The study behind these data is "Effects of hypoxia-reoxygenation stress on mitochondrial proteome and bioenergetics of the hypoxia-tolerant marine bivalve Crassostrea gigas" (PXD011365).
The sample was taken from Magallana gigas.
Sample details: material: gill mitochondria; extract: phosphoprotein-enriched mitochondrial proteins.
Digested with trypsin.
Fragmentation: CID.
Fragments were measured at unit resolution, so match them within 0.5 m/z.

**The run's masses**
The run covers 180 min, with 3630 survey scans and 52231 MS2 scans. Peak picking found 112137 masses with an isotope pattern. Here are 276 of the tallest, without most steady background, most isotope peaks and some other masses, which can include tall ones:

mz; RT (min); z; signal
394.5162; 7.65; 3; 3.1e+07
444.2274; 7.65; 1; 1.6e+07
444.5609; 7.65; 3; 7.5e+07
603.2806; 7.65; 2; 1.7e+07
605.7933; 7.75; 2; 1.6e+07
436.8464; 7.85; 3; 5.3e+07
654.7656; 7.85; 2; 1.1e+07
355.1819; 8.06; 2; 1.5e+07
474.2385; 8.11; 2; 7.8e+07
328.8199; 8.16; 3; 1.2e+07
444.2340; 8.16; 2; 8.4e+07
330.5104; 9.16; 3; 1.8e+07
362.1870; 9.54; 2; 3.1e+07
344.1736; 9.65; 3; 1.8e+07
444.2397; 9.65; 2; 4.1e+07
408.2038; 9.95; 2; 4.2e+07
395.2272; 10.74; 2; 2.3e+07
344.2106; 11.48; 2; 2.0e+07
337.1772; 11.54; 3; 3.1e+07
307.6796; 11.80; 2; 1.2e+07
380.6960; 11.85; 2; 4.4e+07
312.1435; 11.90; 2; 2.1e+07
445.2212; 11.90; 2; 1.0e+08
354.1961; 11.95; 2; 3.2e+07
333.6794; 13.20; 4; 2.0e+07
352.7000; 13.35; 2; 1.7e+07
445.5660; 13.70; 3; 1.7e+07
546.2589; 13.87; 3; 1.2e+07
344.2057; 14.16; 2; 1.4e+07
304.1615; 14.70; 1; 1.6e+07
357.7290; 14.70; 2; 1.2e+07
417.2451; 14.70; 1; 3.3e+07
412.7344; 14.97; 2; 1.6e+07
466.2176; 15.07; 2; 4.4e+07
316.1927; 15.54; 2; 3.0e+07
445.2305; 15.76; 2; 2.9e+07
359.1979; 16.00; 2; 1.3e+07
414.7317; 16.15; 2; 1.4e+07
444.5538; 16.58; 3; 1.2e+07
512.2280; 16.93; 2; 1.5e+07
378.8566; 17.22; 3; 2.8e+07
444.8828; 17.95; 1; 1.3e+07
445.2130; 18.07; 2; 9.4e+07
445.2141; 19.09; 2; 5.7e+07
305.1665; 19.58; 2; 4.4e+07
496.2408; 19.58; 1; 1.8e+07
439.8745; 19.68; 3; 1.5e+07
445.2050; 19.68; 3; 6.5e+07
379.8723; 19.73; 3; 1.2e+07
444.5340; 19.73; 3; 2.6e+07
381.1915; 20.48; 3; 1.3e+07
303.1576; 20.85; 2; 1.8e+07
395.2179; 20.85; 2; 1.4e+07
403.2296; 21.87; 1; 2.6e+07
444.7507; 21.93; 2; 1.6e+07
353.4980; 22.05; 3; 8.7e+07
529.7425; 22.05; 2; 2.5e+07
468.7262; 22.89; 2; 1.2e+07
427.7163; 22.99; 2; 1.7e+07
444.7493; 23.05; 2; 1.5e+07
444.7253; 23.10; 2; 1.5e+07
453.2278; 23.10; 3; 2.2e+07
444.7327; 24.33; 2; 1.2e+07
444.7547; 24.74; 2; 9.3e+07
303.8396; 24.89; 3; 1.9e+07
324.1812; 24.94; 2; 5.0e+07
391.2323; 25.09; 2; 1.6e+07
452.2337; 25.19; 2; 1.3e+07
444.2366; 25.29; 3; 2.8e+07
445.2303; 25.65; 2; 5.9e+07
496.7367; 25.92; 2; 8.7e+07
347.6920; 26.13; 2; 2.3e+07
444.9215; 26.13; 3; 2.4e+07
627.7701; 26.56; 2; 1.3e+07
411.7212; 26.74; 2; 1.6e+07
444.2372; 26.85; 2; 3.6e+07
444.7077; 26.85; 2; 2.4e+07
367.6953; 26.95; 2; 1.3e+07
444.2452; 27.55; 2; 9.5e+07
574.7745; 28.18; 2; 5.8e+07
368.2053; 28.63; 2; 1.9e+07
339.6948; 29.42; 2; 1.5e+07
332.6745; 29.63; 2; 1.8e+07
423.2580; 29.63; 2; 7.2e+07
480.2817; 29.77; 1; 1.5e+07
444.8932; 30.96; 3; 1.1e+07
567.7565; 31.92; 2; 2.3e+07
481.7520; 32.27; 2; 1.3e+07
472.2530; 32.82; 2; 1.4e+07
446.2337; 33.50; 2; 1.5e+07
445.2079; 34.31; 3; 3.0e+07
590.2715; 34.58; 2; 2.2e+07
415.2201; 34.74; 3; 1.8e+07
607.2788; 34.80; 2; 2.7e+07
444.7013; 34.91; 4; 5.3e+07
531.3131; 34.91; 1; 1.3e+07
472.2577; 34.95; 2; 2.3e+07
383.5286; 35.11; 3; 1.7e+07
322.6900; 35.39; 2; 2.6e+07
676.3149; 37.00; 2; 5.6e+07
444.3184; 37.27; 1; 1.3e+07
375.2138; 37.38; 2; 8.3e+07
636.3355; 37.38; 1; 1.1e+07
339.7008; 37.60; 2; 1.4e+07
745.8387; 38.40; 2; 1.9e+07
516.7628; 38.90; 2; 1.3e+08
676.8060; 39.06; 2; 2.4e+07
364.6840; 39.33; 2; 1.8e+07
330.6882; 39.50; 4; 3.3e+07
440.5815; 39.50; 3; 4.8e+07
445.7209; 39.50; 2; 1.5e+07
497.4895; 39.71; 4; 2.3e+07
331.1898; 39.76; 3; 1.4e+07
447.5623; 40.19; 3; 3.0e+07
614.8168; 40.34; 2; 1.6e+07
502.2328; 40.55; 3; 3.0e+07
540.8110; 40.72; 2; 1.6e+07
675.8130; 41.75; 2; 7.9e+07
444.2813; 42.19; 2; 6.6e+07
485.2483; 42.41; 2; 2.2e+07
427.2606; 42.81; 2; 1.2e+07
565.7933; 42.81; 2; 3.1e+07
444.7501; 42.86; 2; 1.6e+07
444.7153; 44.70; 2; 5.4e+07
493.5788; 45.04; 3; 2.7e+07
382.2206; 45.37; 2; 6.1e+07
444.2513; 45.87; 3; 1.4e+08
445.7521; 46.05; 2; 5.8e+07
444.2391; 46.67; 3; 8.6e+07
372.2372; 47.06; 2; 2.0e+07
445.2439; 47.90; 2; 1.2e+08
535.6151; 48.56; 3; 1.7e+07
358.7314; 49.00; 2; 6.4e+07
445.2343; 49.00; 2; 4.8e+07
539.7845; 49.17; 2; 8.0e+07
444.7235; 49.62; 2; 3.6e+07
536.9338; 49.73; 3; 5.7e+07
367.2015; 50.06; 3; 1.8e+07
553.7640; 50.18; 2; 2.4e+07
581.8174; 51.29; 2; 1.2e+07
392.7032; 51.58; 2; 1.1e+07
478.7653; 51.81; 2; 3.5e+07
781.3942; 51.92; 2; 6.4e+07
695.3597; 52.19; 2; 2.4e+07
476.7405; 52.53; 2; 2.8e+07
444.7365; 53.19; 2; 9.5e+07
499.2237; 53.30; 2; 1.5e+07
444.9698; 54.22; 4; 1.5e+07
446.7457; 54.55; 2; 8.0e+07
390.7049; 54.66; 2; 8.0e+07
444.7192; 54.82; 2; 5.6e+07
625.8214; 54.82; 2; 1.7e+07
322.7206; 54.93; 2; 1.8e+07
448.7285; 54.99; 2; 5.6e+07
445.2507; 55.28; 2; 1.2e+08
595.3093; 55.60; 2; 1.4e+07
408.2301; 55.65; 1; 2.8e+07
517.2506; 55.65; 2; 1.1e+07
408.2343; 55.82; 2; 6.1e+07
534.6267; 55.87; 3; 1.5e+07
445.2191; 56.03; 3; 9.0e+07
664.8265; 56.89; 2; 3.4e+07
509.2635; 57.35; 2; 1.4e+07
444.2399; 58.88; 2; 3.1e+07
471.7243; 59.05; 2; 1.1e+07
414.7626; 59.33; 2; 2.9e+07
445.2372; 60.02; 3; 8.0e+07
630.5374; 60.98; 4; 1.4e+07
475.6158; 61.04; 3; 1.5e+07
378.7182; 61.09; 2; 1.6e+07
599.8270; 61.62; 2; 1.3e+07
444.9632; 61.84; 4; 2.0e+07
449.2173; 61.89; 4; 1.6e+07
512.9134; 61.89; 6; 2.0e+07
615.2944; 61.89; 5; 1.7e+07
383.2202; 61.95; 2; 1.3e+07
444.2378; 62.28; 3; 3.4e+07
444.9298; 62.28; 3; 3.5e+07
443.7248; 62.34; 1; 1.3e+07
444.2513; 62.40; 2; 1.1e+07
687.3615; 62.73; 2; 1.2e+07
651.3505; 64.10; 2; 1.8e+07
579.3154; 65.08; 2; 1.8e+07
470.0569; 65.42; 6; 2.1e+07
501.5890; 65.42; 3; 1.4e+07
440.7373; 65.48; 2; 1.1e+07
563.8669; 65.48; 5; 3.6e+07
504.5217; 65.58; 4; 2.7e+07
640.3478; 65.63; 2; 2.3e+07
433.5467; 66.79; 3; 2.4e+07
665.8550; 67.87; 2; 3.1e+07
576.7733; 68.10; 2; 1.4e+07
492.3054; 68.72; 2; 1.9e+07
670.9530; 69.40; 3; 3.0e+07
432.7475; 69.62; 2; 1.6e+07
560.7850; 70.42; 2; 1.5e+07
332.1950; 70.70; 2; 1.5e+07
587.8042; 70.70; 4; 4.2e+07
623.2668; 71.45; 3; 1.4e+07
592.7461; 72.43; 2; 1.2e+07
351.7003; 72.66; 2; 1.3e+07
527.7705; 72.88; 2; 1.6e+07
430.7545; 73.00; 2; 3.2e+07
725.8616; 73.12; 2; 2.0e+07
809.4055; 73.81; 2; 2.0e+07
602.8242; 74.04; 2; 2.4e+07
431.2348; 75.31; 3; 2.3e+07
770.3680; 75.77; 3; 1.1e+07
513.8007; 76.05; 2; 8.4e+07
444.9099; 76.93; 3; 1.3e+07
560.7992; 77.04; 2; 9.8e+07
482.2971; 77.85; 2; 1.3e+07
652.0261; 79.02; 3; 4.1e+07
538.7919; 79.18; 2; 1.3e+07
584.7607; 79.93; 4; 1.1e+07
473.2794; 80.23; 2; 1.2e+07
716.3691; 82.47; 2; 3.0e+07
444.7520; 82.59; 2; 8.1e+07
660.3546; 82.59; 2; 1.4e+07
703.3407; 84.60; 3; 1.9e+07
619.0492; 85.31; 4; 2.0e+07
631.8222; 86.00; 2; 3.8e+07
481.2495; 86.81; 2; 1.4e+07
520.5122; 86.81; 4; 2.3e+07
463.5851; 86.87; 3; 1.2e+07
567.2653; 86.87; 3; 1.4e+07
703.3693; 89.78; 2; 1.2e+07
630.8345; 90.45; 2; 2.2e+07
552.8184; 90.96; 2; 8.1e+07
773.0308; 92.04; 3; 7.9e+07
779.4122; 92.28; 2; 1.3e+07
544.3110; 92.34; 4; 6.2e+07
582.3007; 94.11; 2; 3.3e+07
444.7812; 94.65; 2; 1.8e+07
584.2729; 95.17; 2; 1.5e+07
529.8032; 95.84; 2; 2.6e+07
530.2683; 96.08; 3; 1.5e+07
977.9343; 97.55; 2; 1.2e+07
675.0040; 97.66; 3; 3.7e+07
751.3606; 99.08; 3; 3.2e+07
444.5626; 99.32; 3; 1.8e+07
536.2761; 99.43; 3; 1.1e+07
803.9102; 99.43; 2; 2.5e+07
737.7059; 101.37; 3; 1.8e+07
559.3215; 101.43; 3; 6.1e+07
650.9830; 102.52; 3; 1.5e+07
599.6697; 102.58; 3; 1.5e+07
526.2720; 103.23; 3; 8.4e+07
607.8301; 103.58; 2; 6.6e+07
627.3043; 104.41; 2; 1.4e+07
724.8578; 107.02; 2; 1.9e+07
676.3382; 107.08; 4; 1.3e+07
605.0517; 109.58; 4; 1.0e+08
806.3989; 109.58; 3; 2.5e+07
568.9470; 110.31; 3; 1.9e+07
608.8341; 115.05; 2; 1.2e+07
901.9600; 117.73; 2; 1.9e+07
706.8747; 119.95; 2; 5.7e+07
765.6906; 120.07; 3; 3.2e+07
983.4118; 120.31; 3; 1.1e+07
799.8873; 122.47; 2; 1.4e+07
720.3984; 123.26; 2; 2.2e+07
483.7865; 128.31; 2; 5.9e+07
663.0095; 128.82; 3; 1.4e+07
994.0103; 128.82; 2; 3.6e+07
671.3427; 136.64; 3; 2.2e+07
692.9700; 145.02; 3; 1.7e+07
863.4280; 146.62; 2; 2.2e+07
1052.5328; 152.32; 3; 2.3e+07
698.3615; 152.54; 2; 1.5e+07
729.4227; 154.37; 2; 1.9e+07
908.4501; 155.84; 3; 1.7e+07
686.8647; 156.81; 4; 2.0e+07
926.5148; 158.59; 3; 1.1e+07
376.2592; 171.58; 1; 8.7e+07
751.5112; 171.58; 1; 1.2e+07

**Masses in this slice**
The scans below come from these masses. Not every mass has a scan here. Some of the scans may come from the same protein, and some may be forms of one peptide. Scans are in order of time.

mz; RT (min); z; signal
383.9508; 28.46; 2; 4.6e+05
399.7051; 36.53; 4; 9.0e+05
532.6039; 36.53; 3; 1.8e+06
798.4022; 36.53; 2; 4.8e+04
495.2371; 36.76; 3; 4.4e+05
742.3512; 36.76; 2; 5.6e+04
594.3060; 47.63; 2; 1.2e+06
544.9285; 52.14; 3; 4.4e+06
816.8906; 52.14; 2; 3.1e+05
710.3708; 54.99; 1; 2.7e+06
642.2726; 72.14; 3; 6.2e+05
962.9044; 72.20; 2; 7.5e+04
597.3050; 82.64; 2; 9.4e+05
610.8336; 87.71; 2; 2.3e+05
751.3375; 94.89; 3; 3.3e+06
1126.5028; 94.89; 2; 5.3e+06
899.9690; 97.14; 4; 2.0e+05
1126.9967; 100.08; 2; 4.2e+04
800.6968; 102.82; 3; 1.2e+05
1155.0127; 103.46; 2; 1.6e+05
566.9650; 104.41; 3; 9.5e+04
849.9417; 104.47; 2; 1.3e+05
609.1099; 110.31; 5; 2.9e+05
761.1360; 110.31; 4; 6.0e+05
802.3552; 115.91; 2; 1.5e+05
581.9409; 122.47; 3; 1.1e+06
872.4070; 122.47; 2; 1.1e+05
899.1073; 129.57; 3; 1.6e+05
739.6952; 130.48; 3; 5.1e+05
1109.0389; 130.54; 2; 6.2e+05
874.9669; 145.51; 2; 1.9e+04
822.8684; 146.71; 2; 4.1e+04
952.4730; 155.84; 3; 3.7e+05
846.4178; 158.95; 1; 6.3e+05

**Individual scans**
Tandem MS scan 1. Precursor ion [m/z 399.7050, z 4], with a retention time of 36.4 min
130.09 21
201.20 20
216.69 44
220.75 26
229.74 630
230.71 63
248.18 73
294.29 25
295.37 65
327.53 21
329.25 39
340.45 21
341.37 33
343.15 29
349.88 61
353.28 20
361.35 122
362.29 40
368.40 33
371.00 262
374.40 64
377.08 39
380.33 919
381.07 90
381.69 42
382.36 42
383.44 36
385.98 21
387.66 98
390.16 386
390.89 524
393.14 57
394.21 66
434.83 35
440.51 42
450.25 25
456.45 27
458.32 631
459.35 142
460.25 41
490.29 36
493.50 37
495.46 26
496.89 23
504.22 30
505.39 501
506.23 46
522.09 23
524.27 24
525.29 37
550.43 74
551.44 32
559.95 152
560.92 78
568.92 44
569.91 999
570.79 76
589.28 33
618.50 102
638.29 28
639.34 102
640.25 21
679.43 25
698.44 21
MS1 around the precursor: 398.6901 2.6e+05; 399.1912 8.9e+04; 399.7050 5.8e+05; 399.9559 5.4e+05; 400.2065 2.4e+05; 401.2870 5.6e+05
Best candidate: KEAMEKEYEPLTK, secure, 99%
Peak annotations:
ion	m/z
y4++	229.74
y2+	248.18
b3+	329.25
y3+	361.35
y3+ M+1	362.29
b9+++	380.33
y4+	458.32
y4+ M+1	459.35
b8++	505.39
y9-H2O++	559.95
b9++	569.91
b5+	589.28
b10++	618.50

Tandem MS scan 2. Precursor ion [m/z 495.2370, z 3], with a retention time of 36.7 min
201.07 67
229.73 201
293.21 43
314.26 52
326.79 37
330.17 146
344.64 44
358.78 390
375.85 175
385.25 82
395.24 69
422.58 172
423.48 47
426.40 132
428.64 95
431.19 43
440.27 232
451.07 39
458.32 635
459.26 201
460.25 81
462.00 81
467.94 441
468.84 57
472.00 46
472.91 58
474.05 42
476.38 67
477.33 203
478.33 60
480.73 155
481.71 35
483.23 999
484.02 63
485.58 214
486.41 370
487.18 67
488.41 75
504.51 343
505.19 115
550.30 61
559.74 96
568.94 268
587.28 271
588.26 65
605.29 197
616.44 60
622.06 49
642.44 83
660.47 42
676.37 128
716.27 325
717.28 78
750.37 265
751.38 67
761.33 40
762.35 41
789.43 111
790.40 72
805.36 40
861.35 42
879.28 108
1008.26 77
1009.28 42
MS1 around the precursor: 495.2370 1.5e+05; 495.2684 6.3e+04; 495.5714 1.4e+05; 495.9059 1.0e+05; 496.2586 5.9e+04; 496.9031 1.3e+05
Best candidate: EAM[Oxidation]EKEYEPLTK, secure, 99%
Peak annotations:
ion	m/z
b2+	201.07
y4++	229.73
b3-H2O+	330.17
b6-H2O++	358.78
y6++	375.85
y10+++	428.64
y4+	458.32
y4+ M+1	459.26
y8++	504.51
b8-NH3++ or b8-H2O++	505.19
y9-H2O++	559.74
y9++	568.94
y5+ or b5-H2O+	587.28
b5+	605.29
y10++	642.44
b6-H2O+	716.27
y6+	750.37
y6+ M+1	751.38

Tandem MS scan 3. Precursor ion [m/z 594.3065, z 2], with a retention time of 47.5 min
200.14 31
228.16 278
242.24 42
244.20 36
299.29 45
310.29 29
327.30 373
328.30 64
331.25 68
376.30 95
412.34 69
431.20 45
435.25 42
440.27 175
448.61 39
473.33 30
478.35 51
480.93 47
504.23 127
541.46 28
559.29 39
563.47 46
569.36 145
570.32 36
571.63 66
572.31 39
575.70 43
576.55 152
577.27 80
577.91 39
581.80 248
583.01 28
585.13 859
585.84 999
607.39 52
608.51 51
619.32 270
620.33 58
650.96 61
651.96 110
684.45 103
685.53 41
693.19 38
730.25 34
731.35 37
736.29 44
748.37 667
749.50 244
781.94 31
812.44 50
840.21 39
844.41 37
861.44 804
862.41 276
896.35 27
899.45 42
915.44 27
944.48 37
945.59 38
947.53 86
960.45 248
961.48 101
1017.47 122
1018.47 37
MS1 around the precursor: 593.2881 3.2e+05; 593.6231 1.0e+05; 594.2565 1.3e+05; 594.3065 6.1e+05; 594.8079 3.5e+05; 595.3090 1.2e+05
Best candidate: [Carbamidomethyl]-LGVIEDQSNR, probable, 90%
Peak annotations:
ion	m/z
a2+	200.14
b2+	228.16
a3+	299.29
b3+	327.30
y3+	376.30
a4+	412.34
y7++	431.20
b4+	440.27
y4+	504.23
b5+	569.36
b5+ M+1	570.32
prec-H2O++	585.13
y5+	619.32
y5+ M+1	620.33
b6+	684.45
b6+ M+1	685.53
y6-H2O+	730.25
y6-NH3+	731.35
y6+	748.37
y6+ M+1	749.50
b7+	812.44
y7-NH3+	844.41
y7+	861.44
y7+ M+1	862.41
b8+	899.45
y8+	960.45
y8+ M+1	961.48
y9+	1017.47
y9+ M+1	1018.47

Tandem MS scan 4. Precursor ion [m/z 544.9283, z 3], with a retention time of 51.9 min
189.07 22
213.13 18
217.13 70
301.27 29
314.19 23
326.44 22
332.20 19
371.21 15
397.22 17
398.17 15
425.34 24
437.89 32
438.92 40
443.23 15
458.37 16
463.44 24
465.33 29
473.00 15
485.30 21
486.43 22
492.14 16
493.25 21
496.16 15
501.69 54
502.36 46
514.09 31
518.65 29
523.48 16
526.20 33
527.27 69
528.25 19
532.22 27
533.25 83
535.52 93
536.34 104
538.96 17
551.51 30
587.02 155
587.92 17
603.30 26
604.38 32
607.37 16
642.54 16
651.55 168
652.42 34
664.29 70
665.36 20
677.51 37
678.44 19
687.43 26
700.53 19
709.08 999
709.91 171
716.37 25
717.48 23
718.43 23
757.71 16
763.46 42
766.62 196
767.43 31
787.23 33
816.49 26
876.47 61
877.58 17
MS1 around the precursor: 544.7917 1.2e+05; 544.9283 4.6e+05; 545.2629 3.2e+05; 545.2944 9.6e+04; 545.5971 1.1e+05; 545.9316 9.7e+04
Best candidate: TDDEAVQREEEAIK, secure, 99%
Peak annotations:
ion	m/z
a2+	189.07
b2+	217.13
y7++	437.89
b5+	532.22
y9++	551.51
y10++	587.02
y11++	651.55
b12++	687.43
y12++	709.08
y6+	718.43
y13++	766.62

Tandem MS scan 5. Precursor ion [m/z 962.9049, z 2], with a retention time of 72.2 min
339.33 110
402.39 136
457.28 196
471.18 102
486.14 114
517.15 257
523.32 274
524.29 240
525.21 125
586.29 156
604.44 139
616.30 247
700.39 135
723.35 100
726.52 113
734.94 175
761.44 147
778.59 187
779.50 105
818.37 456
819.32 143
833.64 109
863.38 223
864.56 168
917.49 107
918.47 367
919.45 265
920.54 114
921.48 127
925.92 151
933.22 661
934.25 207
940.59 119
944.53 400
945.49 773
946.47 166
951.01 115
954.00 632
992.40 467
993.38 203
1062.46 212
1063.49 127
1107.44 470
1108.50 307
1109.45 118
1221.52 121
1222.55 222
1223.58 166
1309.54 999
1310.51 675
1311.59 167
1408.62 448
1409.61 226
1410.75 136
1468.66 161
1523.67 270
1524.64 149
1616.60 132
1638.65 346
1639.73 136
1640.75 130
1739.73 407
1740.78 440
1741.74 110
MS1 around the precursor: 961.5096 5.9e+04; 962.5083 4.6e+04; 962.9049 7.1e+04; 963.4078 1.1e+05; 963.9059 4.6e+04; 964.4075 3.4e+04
Best candidate: [Carbamidomethyl]-KTDDVSDDEYNEFYK, probable, 85%; or K[Carbamidomethyl]TDDVSDDEYNEFYK, outside chance, 5%
Peak annotations for the leading candidate:
ion	m/z
y3+	457.28
b4+	517.15
y4+	586.29
b5+	616.30
y5+	700.39
b12++	734.94
b7+	818.37
b7+ M+1	819.32
y6+	863.38
prec-H2O++	954.00
y7+	992.40
y7+ M+1	993.38
b9+	1062.46
b9+ M+1	1063.49
y8+	1107.44
y8+ M+1	1108.50
y9+	1222.55
y9+ M+1	1223.58
y10+	1309.54
y10+ M+1	1310.51
y11+	1408.62
y11+ M+1	1409.61
b12+	1468.66
y12+	1523.67
y12+ M+1	1524.64
y13+	1638.65
y13+ M+1	1639.73
y14+	1739.73
y14+ M+1	1740.78

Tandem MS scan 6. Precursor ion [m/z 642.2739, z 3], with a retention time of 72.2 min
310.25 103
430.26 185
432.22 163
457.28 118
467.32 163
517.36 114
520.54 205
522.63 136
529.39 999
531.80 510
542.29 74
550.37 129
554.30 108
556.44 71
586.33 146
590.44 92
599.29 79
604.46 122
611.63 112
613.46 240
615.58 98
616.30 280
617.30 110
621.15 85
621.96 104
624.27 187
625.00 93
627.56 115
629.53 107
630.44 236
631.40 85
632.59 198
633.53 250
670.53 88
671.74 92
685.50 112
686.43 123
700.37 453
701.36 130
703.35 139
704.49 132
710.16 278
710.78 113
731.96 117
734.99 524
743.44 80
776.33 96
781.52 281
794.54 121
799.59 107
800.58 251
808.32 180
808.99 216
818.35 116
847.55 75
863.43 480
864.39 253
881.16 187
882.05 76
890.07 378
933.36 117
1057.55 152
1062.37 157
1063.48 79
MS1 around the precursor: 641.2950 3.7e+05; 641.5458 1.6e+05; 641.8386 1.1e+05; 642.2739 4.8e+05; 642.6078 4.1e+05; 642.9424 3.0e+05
Same neutral mass as scan 5, in a different charge state and at about the same time. Shared peaks include scan 5's b5+, b7+, b9+, b12++, y3+, y4+, y5+ and y6+.
Best candidate: [Carbamidomethyl]-KTDDVSDDEYNEFYK, uncertain, 60%; or anything else, uncertain, 40%
Peak annotations:
ion	m/z
y2+	310.25
y3+	457.28
b8++	467.32
b4+	517.36
b9++	531.80
y8++	554.30
y4+	586.33
b5-NH3+	599.29
b10++	613.46
b5+	616.30
b5+ M+1	617.30
b11++	670.53
y5+	700.37
y5+ M+1	701.36
b6+	703.35
b12++	734.99
b13++	808.32
b7+	818.35
y6+	863.43
y6+ M+1	864.39
b14++	890.07
b8+	933.36
b9+	1062.37
b9+ M+1	1063.48

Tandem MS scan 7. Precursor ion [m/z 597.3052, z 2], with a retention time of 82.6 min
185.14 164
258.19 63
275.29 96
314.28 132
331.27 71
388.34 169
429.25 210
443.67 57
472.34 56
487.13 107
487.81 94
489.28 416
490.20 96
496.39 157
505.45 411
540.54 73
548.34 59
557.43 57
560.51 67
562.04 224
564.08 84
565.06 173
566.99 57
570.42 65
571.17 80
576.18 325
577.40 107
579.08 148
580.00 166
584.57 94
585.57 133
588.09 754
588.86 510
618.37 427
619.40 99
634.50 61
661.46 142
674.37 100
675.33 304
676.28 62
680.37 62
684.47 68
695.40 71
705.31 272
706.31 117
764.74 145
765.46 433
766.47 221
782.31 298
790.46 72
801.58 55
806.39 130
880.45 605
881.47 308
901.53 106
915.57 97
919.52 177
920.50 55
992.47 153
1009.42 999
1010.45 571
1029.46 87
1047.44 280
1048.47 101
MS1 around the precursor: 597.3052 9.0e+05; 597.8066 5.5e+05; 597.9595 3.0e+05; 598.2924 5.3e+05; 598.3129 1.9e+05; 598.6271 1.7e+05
Best candidate: SLLDVFEDQK, uncertain, 55%; or anything else, uncertain, 45%
Peak annotations:
ion	m/z
y2-NH3+	258.19
y2+	275.29
b3+	314.28
b4+	429.25
prec-H2O++	588.09
b6+	675.33
b6+ M+1	676.28
y6+	765.46
y6+ M+1	766.47
y7+	880.45
y7+ M+1	881.47
b8-H2O+	901.53
b8+	919.52
b8+ M+1	920.50
b9-H2O+	1029.46
b9+	1047.44
b9+ M+1	1048.47

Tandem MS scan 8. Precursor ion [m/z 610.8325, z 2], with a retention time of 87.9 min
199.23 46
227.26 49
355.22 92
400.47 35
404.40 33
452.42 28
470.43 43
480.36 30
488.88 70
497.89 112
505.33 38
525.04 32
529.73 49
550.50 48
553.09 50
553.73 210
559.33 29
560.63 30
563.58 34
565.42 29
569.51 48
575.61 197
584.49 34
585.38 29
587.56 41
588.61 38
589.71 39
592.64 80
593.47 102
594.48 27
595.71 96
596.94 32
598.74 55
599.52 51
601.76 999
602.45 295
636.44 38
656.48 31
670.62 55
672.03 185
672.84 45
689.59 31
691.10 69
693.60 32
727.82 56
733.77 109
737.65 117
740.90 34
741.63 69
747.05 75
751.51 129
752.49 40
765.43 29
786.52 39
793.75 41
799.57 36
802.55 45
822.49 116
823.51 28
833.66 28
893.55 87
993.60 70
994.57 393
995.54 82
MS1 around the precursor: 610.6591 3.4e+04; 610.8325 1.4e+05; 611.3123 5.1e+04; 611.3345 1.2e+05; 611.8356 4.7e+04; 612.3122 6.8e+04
Best candidate: LLTAADMTGLSK, secure, 99%
Peak annotations:
ion	m/z
a2+	199.23
b2+	227.26
y4+	404.40
b5-H2O+	452.42
b5+	470.43
y10++	497.89
y5+	505.33
prec-H2O++	601.76
y6+	636.44
y7+	751.51
y7+ M+1	752.49
b8-H2O+	799.57
y8+	822.49
y8+ M+1	823.51
y9+	893.55
y10+	994.57
y10+ M+1	995.54

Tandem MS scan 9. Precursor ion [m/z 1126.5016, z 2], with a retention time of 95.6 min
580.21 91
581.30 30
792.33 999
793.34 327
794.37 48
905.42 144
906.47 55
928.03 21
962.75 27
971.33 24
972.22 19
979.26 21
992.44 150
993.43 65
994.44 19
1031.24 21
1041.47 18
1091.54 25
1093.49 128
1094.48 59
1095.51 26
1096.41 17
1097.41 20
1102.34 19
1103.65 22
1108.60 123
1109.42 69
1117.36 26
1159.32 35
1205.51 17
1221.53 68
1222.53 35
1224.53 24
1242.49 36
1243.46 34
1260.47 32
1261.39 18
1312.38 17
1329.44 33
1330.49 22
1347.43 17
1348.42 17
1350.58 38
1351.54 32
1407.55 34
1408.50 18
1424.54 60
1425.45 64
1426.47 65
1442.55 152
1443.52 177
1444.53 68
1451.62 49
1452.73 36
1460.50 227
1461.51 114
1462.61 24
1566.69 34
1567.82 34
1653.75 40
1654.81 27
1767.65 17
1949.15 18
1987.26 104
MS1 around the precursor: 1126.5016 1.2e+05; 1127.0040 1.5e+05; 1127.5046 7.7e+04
Best candidate: FYSSNSDTEQTSLPDYIER, secure, 99%
Peak annotations:
ion	m/z
y4+	580.21
y6+	792.33
y6+ M+1	793.34
y7+	905.42
y7+ M+1	906.47
y16++	928.03
y17++	971.33
y8+	992.44
y8+ M+1	993.43
b9+	1031.24
y9+	1093.49
y9+ M+1	1094.48
prec-H2O++	1117.36
b10+	1159.32
y10+	1221.53
y10+ M+1	1222.53
b11-H2O+	1242.49
b11+	1260.47
b11+ M+1	1261.39
b12-H2O+	1329.44
b12+	1347.43
b12+ M+1	1348.42
y11+	1350.58
y11+ M+1	1351.54
b13-H2O+	1442.55
b13-NH3+	1443.52
b13-NH3+ M+1	1444.53
y12+	1451.62
y12+ M+1	1452.73
b13+	1460.50
b13+ M+1	1461.51
y13+	1566.69
y13+ M+1	1567.82
y14+	1653.75
y14+ M+1	1654.81

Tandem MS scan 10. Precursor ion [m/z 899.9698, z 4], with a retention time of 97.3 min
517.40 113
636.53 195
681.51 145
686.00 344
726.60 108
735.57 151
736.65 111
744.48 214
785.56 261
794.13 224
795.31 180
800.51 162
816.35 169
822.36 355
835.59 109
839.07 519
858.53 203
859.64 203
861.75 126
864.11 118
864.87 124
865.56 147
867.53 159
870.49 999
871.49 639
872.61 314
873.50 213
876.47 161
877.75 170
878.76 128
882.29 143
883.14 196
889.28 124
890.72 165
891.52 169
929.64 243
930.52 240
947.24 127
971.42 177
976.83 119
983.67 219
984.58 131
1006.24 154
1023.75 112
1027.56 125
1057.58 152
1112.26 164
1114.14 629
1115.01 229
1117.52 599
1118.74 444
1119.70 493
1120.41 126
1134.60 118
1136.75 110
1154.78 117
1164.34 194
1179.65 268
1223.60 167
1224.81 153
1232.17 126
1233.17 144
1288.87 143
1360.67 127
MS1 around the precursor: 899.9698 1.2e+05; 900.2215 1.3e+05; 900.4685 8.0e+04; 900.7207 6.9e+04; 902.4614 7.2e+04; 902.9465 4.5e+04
Best candidate: IKADKDNHVLHVTDTGIGMTHNDLINNLGTIAR, secure, 99%
Peak annotations:
ion	m/z
y5+	517.40
b11++	636.53
b12++	686.00
y7+	744.48
b7+	785.56
b14++	794.13
y8+	858.53
y16++	870.49
b17++	929.64
y9+	971.42
y19++	1006.24
b19++	1023.75
y21++	1114.14
y31+++	1119.70
b10+	1134.60
y23++	1232.17
y24++	1288.87

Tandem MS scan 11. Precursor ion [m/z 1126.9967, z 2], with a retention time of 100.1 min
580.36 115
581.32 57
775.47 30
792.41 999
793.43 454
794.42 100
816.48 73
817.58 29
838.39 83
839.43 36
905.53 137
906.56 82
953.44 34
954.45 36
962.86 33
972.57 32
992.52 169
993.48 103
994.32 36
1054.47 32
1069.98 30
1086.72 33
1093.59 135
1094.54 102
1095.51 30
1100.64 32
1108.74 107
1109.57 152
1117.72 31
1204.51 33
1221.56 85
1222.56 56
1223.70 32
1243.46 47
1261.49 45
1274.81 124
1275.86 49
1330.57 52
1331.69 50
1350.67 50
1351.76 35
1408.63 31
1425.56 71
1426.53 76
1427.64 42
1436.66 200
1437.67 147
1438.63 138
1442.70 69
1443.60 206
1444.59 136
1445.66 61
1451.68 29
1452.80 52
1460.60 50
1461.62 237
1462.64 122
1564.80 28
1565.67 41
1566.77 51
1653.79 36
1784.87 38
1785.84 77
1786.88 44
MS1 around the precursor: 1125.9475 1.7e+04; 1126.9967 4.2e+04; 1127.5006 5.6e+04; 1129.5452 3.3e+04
Relative to scan 9, the neutral mass is about 0.99 Da heavier. The peaks in common include that scan's y7+, y8+, y9+, y10+, y11+, y12+, y13+ and y14+.
Best candidate: FYSSN[Deamidated]SDTEQTSLPDYIER, probable, 85%; or anything else, outside chance, 15%
Peak annotations:
ion	m/z
y4+	580.36
y4+ M+1	581.32
y6+	792.41
y6+ M+1	793.43
y7+	905.53
y7+ M+1	906.56
y8+	992.52
y8+ M+1	993.48
y9+	1093.59
y9+ M+1	1094.54
y10-NH3+	1204.51
y10+	1221.56
y10+ M+1	1222.56
b11-H2O+	1243.46
b11+	1261.49
b12-H2O+	1330.57
b12-H2O+ M+1	1331.69
y11+	1350.67
y11+ M+1	1351.76
b13-H2O+	1443.60
y12+	1451.68
b13+	1461.62
b13+ M+1	1462.64
y13+	1566.77
y14+	1653.79

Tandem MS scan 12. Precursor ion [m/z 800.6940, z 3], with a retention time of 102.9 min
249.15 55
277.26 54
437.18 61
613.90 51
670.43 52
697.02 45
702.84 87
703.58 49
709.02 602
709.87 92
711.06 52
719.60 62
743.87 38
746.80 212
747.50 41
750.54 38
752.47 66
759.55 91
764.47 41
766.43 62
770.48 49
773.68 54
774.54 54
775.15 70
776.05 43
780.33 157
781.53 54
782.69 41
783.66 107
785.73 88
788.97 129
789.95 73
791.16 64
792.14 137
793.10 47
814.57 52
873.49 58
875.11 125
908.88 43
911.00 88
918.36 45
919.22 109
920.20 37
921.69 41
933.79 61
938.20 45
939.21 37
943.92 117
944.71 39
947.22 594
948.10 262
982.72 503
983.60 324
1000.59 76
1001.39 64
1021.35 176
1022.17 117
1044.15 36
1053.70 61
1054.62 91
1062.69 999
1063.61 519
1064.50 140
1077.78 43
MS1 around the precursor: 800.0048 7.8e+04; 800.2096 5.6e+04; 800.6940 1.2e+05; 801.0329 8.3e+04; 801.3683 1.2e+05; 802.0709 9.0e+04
Best candidate: YLC[Carbamidomethyl]AGSSDFYNNIDKYNLDK, probable, 85%; or anything else, outside chance, 15%
Peak annotations:
ion	m/z
a2+	249.15
b2+	277.26
b3+	437.18
y18+++	709.02
y6+	780.33
y14++ or b15++	875.11
y15++	918.36
y16++	947.22
y17++	982.72
y18++	1062.69

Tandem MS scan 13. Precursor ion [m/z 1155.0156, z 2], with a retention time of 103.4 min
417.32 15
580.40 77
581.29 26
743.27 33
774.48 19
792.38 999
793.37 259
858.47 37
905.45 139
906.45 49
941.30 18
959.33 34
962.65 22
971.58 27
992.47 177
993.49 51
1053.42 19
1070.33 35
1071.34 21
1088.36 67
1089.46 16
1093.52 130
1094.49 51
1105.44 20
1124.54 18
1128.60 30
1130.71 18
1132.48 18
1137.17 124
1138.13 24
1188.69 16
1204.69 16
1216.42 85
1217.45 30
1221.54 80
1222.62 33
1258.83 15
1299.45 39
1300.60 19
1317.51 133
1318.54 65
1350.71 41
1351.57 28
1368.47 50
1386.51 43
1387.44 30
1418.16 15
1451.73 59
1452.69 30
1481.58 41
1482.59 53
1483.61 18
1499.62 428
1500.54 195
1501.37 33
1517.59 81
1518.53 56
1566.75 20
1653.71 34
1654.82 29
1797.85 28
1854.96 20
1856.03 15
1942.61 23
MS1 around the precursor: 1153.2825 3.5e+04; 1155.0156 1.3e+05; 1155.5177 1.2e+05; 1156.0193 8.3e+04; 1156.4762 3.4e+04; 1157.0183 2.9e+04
Against scan 9, this peptide measures about 57.03 Da heavier. Recurring here: scan 9's y7+, y8+, y9+, y10+, y11+, y12+, y14+ and y17++. Moved by the same mass: scan 9's b9+ to 1088.36, b10+ to 1216.42, b11+ to 1317.51, b13+ to 1517.59.
Best candidate: [Carbamidomethyl]-FYSSNSDTEQTSLPDYIER, probable, 85%; or anything else, outside chance, 15%
Peak annotations:
ion	m/z
y4+	580.40
y4+ M+1	581.29
b6+	743.27
y6+	792.38
y6+ M+1	793.37
b7+	858.47
y7+	905.45
y7+ M+1	906.45
b8-H2O+	941.30
b8+	959.33
y17++	971.58
y8+	992.47
y8+ M+1	993.49
b9-H2O+	1070.33
b9+	1088.36
b9+ M+1	1089.46
y9+	1093.52
y9+ M+1	1094.49
b10+	1216.42
b10+ M+1	1217.45
y10+	1221.54
y10+ M+1	1222.62
b11-H2O+	1299.45
b11+	1317.51
b11+ M+1	1318.54
y11+	1350.71
y11+ M+1	1351.57
b12-H2O+	1386.51
y12+	1451.73
y12+ M+1	1452.69
b13-H2O+	1499.62
b13-H2O+ M+1	1500.54
b13+	1517.59
b13+ M+1	1518.53
y14+	1653.71
y14+ M+1	1654.82

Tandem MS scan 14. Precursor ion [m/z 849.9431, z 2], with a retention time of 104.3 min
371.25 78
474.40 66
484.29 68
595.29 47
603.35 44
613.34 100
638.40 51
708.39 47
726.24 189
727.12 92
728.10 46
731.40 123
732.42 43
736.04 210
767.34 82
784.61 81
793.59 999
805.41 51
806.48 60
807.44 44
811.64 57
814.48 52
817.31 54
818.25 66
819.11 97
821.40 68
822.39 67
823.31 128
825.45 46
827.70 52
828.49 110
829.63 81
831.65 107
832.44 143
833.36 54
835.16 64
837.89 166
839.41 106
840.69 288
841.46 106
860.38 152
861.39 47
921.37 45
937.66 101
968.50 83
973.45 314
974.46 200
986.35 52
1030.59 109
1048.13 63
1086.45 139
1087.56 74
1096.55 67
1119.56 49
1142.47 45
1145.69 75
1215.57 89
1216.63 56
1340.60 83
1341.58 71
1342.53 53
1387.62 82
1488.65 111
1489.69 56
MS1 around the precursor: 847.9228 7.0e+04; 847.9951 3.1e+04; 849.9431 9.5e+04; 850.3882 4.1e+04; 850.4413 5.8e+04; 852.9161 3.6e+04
Best candidate: IPTGDEILEQEDIVK, secure, 99%
Peak annotations:
ion	m/z
b5+	484.29
b6-H2O+	595.29
y5+	603.35
b6+	613.34
b7-H2O+	708.39
b7+	726.24
b7+ M+1	727.12
y6+	731.40
y6+ M+1	732.42
y13-H2O++	736.04
y14++	793.59
b8-H2O+	821.40
b8+	839.41
prec-H2O++	840.69
y7+	860.38
y7+ M+1	861.39
b9+	968.50
y8+	973.45
y8+ M+1	974.46
y9+	1086.45
y9+ M+1	1087.56
b10+	1096.55
y10+	1215.57
y10+ M+1	1216.63
b12+	1340.60
b12+ M+1	1341.58
y12+	1387.62
y13+	1488.65
y13+ M+1	1489.69

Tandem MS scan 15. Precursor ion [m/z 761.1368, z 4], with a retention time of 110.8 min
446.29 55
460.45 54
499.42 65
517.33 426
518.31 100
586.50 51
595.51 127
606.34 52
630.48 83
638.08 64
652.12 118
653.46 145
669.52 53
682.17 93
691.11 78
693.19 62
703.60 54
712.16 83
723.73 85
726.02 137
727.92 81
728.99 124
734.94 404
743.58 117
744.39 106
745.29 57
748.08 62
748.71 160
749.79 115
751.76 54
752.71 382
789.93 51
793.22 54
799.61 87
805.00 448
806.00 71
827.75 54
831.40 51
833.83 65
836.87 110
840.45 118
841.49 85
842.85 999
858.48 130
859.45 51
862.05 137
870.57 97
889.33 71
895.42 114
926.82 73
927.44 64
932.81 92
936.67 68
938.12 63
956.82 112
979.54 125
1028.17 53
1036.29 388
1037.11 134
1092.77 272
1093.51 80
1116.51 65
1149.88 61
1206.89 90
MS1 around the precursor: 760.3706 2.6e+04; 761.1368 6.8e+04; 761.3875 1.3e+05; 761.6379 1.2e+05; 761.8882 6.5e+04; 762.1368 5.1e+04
Relative to scan 10, this peptide measures about 555.33 Da lighter. The peaks in common include scan 10's y5+, y8+ and y16++. Moved by the same mass, divided by the ion's charge: that scan's b17++ to 652.12 (b12++ here).
Best candidate: DNHVLHVTDTGIGMTHNDLINNLGTIAR, secure, 98%
Peak annotations:
ion	m/z
y4+	460.45
y5+	517.33
y5+ M+1	518.31
b11++	595.51
y6+	630.48
b12++	652.12
b18+++	653.46
y13++	726.02
b20+++	728.99
b22+++	805.00
y8-H2O+	840.45
b23+++	842.85
y8+	858.48
y8+ M+1	859.45
y16++	870.57
b25+++	895.42
b27+++	956.82
b18++	979.54
b19++	1036.29
b20++	1092.77
b22++	1206.89

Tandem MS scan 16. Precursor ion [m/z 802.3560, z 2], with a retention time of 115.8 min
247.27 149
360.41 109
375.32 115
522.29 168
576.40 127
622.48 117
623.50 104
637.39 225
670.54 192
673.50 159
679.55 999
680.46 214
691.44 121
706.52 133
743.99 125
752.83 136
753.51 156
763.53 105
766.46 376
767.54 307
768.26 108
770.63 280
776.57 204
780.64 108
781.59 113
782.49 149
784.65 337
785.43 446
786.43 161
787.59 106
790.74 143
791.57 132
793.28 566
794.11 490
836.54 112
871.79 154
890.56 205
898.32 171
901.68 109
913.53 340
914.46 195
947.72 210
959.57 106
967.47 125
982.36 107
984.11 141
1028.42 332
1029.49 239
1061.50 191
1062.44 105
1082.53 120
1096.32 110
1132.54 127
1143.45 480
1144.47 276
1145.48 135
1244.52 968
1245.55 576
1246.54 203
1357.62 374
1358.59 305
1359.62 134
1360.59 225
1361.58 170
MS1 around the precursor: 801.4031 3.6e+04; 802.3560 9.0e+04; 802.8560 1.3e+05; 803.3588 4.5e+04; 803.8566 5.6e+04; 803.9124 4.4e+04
Best candidate: VFITDDFEDM[Oxidation]MPK, probable, 85%; or VFITDDFEDMM[Oxidation]PK, outside chance, 15%
Peak annotations for the leading candidate:
ion	m/z
b2+	247.27
b3+	360.41
y3+	375.32
y4+	522.29
b5+	576.40
y5+	637.39
y11++	679.55
b6+	691.44
y12++	752.83
y6+	766.46
prec-H2O++	793.28
y7+	913.53
y7+ M+1	914.46
b8+	967.47
y8+	1028.42
y8+ M+1	1029.49
b9+	1082.53
y9+	1143.45
y9+ M+1	1144.47
y10+	1244.52
y10+ M+1	1245.55
y11+	1357.62
y11+ M+1	1358.59
b11+	1360.59
b11+ M+1	1361.58

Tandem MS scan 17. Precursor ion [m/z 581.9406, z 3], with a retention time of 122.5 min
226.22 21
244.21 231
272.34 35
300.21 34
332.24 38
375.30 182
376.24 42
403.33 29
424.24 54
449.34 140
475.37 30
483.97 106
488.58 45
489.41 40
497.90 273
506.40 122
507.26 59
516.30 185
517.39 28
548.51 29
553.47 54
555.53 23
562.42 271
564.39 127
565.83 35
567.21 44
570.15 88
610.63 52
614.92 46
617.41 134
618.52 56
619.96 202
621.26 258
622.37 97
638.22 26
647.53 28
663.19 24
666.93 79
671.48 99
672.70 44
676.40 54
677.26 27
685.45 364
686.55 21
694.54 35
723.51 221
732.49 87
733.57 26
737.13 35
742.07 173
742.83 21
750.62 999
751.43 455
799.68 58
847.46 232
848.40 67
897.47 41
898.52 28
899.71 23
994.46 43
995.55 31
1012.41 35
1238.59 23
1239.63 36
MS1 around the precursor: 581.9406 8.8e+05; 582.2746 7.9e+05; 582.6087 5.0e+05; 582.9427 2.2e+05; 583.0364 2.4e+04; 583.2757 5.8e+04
Best candidate: RVFITDDFEDMMPK, secure, 99%
Peak annotations:
ion	m/z
y2-H2O+	226.22
y2+	244.21
y3+ or a3+	375.30
b3+	403.33
b7++	424.24
y7++	449.34
b8++ or y8-H2O++	497.90
y4+	506.40
b4+	516.30
b4+ M+1	517.39
b9++	562.42
y9++	564.39
y10++	614.92
b5+	617.41
b5+ M+1	618.52
b10++	619.96
y5+	621.26
y5+ M+1	622.37
y11++	671.48
b11++	685.45
b6+	732.49
b6+ M+1	733.57
b12-H2O++	742.07
y6+ or b12++	750.62
b13++	799.68
b7+	847.46
b7+ M+1	848.40
y7+	897.47
y7+ M+1	898.52
y8+	1012.41
b10+	1238.59

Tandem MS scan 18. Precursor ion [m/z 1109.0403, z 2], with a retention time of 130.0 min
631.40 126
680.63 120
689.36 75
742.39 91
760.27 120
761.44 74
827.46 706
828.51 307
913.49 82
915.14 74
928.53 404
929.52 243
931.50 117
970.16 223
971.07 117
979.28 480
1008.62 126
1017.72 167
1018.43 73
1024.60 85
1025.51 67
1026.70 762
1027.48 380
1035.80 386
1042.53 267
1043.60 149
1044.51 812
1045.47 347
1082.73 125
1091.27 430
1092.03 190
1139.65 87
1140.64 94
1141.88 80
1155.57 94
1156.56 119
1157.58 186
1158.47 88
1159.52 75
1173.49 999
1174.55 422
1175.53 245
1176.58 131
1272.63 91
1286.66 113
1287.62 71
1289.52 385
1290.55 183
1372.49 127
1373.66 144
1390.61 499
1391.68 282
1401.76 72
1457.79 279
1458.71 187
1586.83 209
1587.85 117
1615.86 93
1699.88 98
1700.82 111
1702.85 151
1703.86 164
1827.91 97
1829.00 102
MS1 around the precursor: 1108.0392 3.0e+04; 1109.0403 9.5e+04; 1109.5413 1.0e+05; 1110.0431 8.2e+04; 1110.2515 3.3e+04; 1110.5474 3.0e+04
Best candidate: ASPSTASSAGNIMNTPVLQELE, secure, 99%
Peak annotations:
ion	m/z
y5+	631.40
b8+	689.36
b9-H2O+	742.39
b9+	760.27
b9+ M+1	761.44
y7+	827.46
y7+ M+1	828.51
b11-H2O+	913.49
y8+	928.53
y8+ M+1	929.52
b11+	931.50
y9-H2O+	1024.60
y9+	1042.53
y9+ M+1	1043.60
b12+	1044.51
b12+ M+1	1045.47
y10-H2O+	1155.57
y10-NH3+	1156.56
b13-H2O+	1157.58
y10+	1173.49
y10+ M+1	1174.55
b14-NH3+	1272.63
y11+	1286.66
y11+ M+1	1287.62
b14+	1289.52
b14+ M+1	1290.55
b15-NH3+	1373.66
b15+	1390.61
b15+ M+1	1391.68
y13+	1457.79
y13+ M+1	1458.71
b17+	1586.83
b17+ M+1	1587.85
y15+	1615.86
b18+	1699.88
b18+ M+1	1700.82
y16+	1702.85
y16+ M+1	1703.86
b19+	1827.91
b19+ M+1	1829.00

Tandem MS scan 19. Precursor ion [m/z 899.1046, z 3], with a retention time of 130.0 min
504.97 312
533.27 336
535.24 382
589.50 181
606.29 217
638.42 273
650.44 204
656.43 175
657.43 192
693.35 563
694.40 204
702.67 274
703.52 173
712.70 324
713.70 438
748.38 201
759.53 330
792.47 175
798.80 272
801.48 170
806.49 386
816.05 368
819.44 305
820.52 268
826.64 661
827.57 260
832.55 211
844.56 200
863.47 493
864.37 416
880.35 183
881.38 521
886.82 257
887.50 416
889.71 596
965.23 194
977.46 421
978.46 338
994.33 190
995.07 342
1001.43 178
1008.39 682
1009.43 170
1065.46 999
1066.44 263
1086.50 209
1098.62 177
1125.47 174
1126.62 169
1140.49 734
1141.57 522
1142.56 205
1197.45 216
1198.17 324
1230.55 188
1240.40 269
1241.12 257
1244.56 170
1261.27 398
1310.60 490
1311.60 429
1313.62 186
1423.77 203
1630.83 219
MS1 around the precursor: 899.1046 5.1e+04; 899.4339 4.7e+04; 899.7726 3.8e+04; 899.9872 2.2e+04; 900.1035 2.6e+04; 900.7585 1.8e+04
Best candidate: APVSVAELGEQYC[Carbamidomethyl]LLGPYNEAC[Carbamidomethyl]VR, probable, 90%
Peak annotations:
ion	m/z
y8++ or y4+	504.97
y9++	533.27
b13++	702.67
y6+	748.38
b14++	759.53
b9-H2O+	806.49
b15++	816.05
b16++	844.56
y16++	965.23
y8+	1008.39
y8+ M+1	1009.43
y9+	1065.46
y9+ M+1	1066.44
b12+	1244.56
b23++	1261.27
b15+	1630.83

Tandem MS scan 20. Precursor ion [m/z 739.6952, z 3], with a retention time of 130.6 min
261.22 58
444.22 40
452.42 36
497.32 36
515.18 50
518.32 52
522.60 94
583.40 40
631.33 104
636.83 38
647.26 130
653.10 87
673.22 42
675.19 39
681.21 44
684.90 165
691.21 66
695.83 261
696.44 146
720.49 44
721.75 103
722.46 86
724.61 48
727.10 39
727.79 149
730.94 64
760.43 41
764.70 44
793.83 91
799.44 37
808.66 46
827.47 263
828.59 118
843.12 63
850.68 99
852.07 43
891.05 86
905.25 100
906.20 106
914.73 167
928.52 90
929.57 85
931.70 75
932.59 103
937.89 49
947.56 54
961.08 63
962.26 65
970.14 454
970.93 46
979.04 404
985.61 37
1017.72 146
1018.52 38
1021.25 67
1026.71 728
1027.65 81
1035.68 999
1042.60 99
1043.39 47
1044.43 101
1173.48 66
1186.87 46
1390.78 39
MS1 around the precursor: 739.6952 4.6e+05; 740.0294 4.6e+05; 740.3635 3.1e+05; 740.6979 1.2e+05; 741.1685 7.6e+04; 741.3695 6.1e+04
Same neutral mass as scan 18, at another charge. Shared peaks include scan 18's b9+, b12+, b15+, y5+, y7+, y8+, y9+ and y10+.
Best candidate: ASPSTASSAGNIMNTPVLQELE, secure, 99%
Peak annotations:
ion	m/z
y2+	261.22
b5+	444.22
b6-H2O+	497.32
b6+	515.18
y4+	518.32
b12++	522.60
y5+	631.33
b15++	695.83
b9+	760.43
b17++	793.83
y7+	827.47
y7+ M+1	828.59
b18++	850.68
b19++	914.73
y8+	928.52
b20-H2O++	970.14
b20++	979.04
b21-H2O++	1026.71
b21++	1035.68
y9+	1042.60
b12+	1044.43
y10+	1173.48
b15+	1390.78

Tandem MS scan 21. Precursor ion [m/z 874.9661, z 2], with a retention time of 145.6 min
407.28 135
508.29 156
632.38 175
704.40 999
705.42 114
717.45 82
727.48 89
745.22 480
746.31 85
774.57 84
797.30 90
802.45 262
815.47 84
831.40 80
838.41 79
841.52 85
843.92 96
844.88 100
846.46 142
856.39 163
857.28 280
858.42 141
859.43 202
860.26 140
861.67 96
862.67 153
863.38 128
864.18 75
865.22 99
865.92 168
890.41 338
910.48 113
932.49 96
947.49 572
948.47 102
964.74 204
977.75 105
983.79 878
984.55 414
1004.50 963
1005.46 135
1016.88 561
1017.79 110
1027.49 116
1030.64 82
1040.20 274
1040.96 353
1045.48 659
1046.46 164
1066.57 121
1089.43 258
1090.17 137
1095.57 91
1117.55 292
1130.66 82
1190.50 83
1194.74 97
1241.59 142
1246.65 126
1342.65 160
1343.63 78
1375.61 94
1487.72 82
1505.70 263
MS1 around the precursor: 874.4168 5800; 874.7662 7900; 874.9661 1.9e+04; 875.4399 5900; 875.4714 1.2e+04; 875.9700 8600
Best candidate: IFLEELGGWPVTYPK, secure, 99%
Peak annotations:
ion	m/z
y3+	407.28
y4+	508.29
b5+	632.38
y6+	704.40
y6+ M+1	705.42
a6+	717.45
b6-H2O+	727.48
y13++ or b6+	745.22
b7+	802.45
a8+	831.40
b8-H2O+	841.52
b8+	859.43
b8+ M+1	860.26
prec-H2O++	865.92
y7+	890.41
y8+	947.49
y8+ M+1	948.47
y9+	1004.50
y9+ M+1	1005.46
b9-H2O+	1027.49
b9+	1045.48
b9+ M+1	1046.46
y10+	1117.55
b11+	1241.59
y11+	1246.65
b12+	1342.65
b12+ M+1	1343.63
y12+	1375.61
b13-H2O+	1487.72
b13+	1505.70

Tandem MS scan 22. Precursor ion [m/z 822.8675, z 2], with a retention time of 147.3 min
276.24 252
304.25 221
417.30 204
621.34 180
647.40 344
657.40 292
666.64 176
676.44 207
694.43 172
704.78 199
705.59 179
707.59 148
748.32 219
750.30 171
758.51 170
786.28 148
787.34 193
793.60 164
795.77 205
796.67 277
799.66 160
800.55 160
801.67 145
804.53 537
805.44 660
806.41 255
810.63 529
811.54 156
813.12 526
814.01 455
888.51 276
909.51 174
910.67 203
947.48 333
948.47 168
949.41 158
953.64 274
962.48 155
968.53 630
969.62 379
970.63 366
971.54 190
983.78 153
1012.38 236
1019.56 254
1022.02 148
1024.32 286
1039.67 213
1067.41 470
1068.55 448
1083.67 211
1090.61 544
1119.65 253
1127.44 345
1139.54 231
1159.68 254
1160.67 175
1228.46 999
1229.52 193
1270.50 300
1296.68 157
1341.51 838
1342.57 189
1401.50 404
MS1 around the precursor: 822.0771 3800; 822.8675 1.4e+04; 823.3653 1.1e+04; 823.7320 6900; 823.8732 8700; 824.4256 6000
Compared with scan 17, this peptide measures about 99.08 Da lighter. Recurring here: that scan's y5+ and y8+. Shifted by that mass: scan 17's b3+ to 304.25 (b2+ here), b4+ to 417.30 (b3+ here), b7+ to 748.32 (b6+ here), b10+ to 1139.54 (b9+ here).
Best candidate: [Carbamidomethyl]-VFITDDFEDMMPK, favoured, 70%; or anything else, outside chance, 30%
Peak annotations:
ion	m/z
a2+	276.24
b2+	304.25
b3+	417.30
y5+	621.34
b6+	748.32
y6+	750.30
y8+	1012.38
b8+	1024.32
y9+	1127.44
b9+	1139.54
y10+	1228.46
y10+ M+1	1229.52
b10+	1270.50
y11+	1341.51
y11+ M+1	1342.57
b11+	1401.50

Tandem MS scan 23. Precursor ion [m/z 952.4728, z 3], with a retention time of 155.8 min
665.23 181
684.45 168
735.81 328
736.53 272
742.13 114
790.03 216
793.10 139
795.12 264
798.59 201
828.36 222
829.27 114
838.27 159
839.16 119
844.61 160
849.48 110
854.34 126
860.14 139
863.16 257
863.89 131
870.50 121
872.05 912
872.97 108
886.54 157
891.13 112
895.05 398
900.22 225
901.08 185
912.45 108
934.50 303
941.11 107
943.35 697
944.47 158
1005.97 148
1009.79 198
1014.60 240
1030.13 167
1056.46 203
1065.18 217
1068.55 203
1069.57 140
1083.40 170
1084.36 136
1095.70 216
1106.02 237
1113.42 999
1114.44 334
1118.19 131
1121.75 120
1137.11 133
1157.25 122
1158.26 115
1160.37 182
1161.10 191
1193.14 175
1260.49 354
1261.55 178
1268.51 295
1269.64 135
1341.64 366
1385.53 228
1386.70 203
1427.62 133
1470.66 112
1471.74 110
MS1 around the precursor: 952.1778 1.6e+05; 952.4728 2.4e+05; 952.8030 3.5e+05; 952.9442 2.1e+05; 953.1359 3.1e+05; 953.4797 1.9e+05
Best candidate: VVFHPEFLNSTNPLFGLDYEDFVR, secure, 99%
Peak annotations:
ion	m/z
y5+	665.23
b12-H2O++	684.45
y12++	735.81
y13++	793.10
b14++	798.59
y6+	828.36
y6+ M+1	829.27
b15++	872.05
y7+	943.35
y7+ M+1	944.47
b18++	1014.60
y8+	1056.46
b9+	1083.40
b9+ M+1	1084.36
y9+	1113.42
y9+ M+1	1114.44
y10+	1260.49
y10+ M+1	1261.55
b23++	1341.64
b12+	1385.53
b12+ M+1	1386.70
y12+	1470.66
y12+ M+1	1471.74

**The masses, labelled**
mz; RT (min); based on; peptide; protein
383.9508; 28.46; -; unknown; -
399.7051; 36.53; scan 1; KEAMEKEYEPLTK; Histidine kinase/HSP90-like ATPase domain-containing protein (A0A8W8LXQ1)
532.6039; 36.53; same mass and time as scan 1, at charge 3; KEAMEKEYEPLTK; Histidine kinase/HSP90-like ATPase domain-containing protein (A0A8W8LXQ1)
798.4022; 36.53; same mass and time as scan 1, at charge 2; KEAMEKEYEPLTK; Histidine kinase/HSP90-like ATPase domain-containing protein (A0A8W8LXQ1)
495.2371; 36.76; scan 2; EAM[Oxidation]EKEYEPLTK; Histidine kinase/HSP90-like ATPase domain-containing protein (A0A8W8LXQ1)
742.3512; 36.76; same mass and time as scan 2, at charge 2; EAM[Oxidation]EKEYEPLTK; Histidine kinase/HSP90-like ATPase domain-containing protein (A0A8W8LXQ1)
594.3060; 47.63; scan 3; [Carbamidomethyl]-LGVIEDQSNR; Histidine kinase/HSP90-like ATPase domain-containing protein (A0A8W8LXQ1)
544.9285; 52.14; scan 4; TDDEAVQREEEAIK; Histidine kinase/HSP90-like ATPase domain-containing protein (A0A8W8LXQ1)
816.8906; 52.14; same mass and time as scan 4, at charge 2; TDDEAVQREEEAIK; Histidine kinase/HSP90-like ATPase domain-containing protein (A0A8W8LXQ1)
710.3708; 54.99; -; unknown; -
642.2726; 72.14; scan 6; [Carbamidomethyl]-KTDDVSDDEYNEFYK (uncertain); Histidine kinase/HSP90-like ATPase domain-containing protein (A0A8W8LXQ1), if the peptide is right
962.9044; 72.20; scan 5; [Carbamidomethyl]-KTDDVSDDEYNEFYK (site uncertain); Histidine kinase/HSP90-like ATPase domain-containing protein (A0A8W8LXQ1)
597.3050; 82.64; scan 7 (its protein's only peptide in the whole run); SLLDVFEDQK (uncertain); Tripartite motif-containing protein 45 (A0A8W8JJS4), if the peptide is right (rests on one peptide)
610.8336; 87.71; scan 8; LLTAADMTGLSK; Anoctamin (K1QNT4)
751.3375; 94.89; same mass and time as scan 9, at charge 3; FYSSNSDTEQTSLPDYIER; Histidine kinase/HSP90-like ATPase domain-containing protein (A0A8W8LXQ1)
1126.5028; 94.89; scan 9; FYSSNSDTEQTSLPDYIER; Histidine kinase/HSP90-like ATPase domain-containing protein (A0A8W8LXQ1)
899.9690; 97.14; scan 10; IKADKDNHVLHVTDTGIGMTHNDLINNLGTIAR; Histidine kinase/HSP90-like ATPase domain-containing protein (A0A8W8LXQ1)
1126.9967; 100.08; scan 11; FYSSN[Deamidated]SDTEQTSLPDYIER; Histidine kinase/HSP90-like ATPase domain-containing protein (A0A8W8LXQ1)
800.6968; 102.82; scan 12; YLC[Carbamidomethyl]AGSSDFYNNIDKYNLDK; Glycogen [starch] synthase (K1QSC1)
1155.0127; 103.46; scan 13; [Carbamidomethyl]-FYSSNSDTEQTSLPDYIER; Histidine kinase/HSP90-like ATPase domain-containing protein (A0A8W8LXQ1)
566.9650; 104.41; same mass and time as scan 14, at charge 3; IPTGDEILEQEDIVK; Glycogen [starch] synthase (K1QSC1)
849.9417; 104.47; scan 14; IPTGDEILEQEDIVK; Glycogen [starch] synthase (K1QSC1)
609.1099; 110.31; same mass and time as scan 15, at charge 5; DNHVLHVTDTGIGMTHNDLINNLGTIAR; Histidine kinase/HSP90-like ATPase domain-containing protein (A0A8W8LXQ1)
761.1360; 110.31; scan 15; DNHVLHVTDTGIGMTHNDLINNLGTIAR; Histidine kinase/HSP90-like ATPase domain-containing protein (A0A8W8LXQ1)
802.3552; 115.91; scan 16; VFITDDFEDM[Oxidation]MPK (site uncertain); Histidine kinase/HSP90-like ATPase domain-containing protein (A0A8W8LXQ1)
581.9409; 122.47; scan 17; RVFITDDFEDMMPK; Histidine kinase/HSP90-like ATPase domain-containing protein (A0A8W8LXQ1)
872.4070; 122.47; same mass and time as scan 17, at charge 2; RVFITDDFEDMMPK; Histidine kinase/HSP90-like ATPase domain-containing protein (A0A8W8LXQ1)
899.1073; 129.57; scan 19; APVSVAELGEQYC[Carbamidomethyl]LLGPYNEAC[Carbamidomethyl]VR; Glycogen [starch] synthase (K1QSC1)
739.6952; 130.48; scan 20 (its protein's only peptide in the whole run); ASPSTASSAGNIMNTPVLQELE; Cytochrome b-c1 complex subunit 2, mitochondrial (A0A8W8MD81) (rests on one peptide)
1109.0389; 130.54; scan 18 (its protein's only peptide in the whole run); ASPSTASSAGNIMNTPVLQELE; Cytochrome b-c1 complex subunit 2, mitochondrial (A0A8W8MD81) (rests on one peptide)
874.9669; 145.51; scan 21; IFLEELGGWPVTYPK; Neprilysin (A0A8W8K1L3)
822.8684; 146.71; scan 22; [Carbamidomethyl]-VFITDDFEDMMPK (uncertain); Histidine kinase/HSP90-like ATPase domain-containing protein (A0A8W8LXQ1), if the peptide is right
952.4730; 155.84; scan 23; VVFHPEFLNSTNPLFGLDYEDFVR; Glycogen [starch] synthase (K1QSC1)
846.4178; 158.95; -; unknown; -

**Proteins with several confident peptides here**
- Scans 1, 2, 3, 4, 5, 9, 10, 11, 13, 15, 16 and 17: 10 peptides of Histidine kinase/HSP90-like ATPase domain-containing protein (A0A8W8LXQ1, Magallana gigas). These scans cover residues 44-57, 136-168, 350-364, 418-431, 496-505, 514-532 and 610-622 of its 797 residues. Scans 6 and 22 may belong here too.
- Scans 12, 14, 19 and 23: 4 peptides of Glycogen [starch] synthase (CGI_10017418, K1QSC1, Magallana gigas). These scans cover residues 38-61, 199-218, 400-414 and 462-485 of its 725 residues.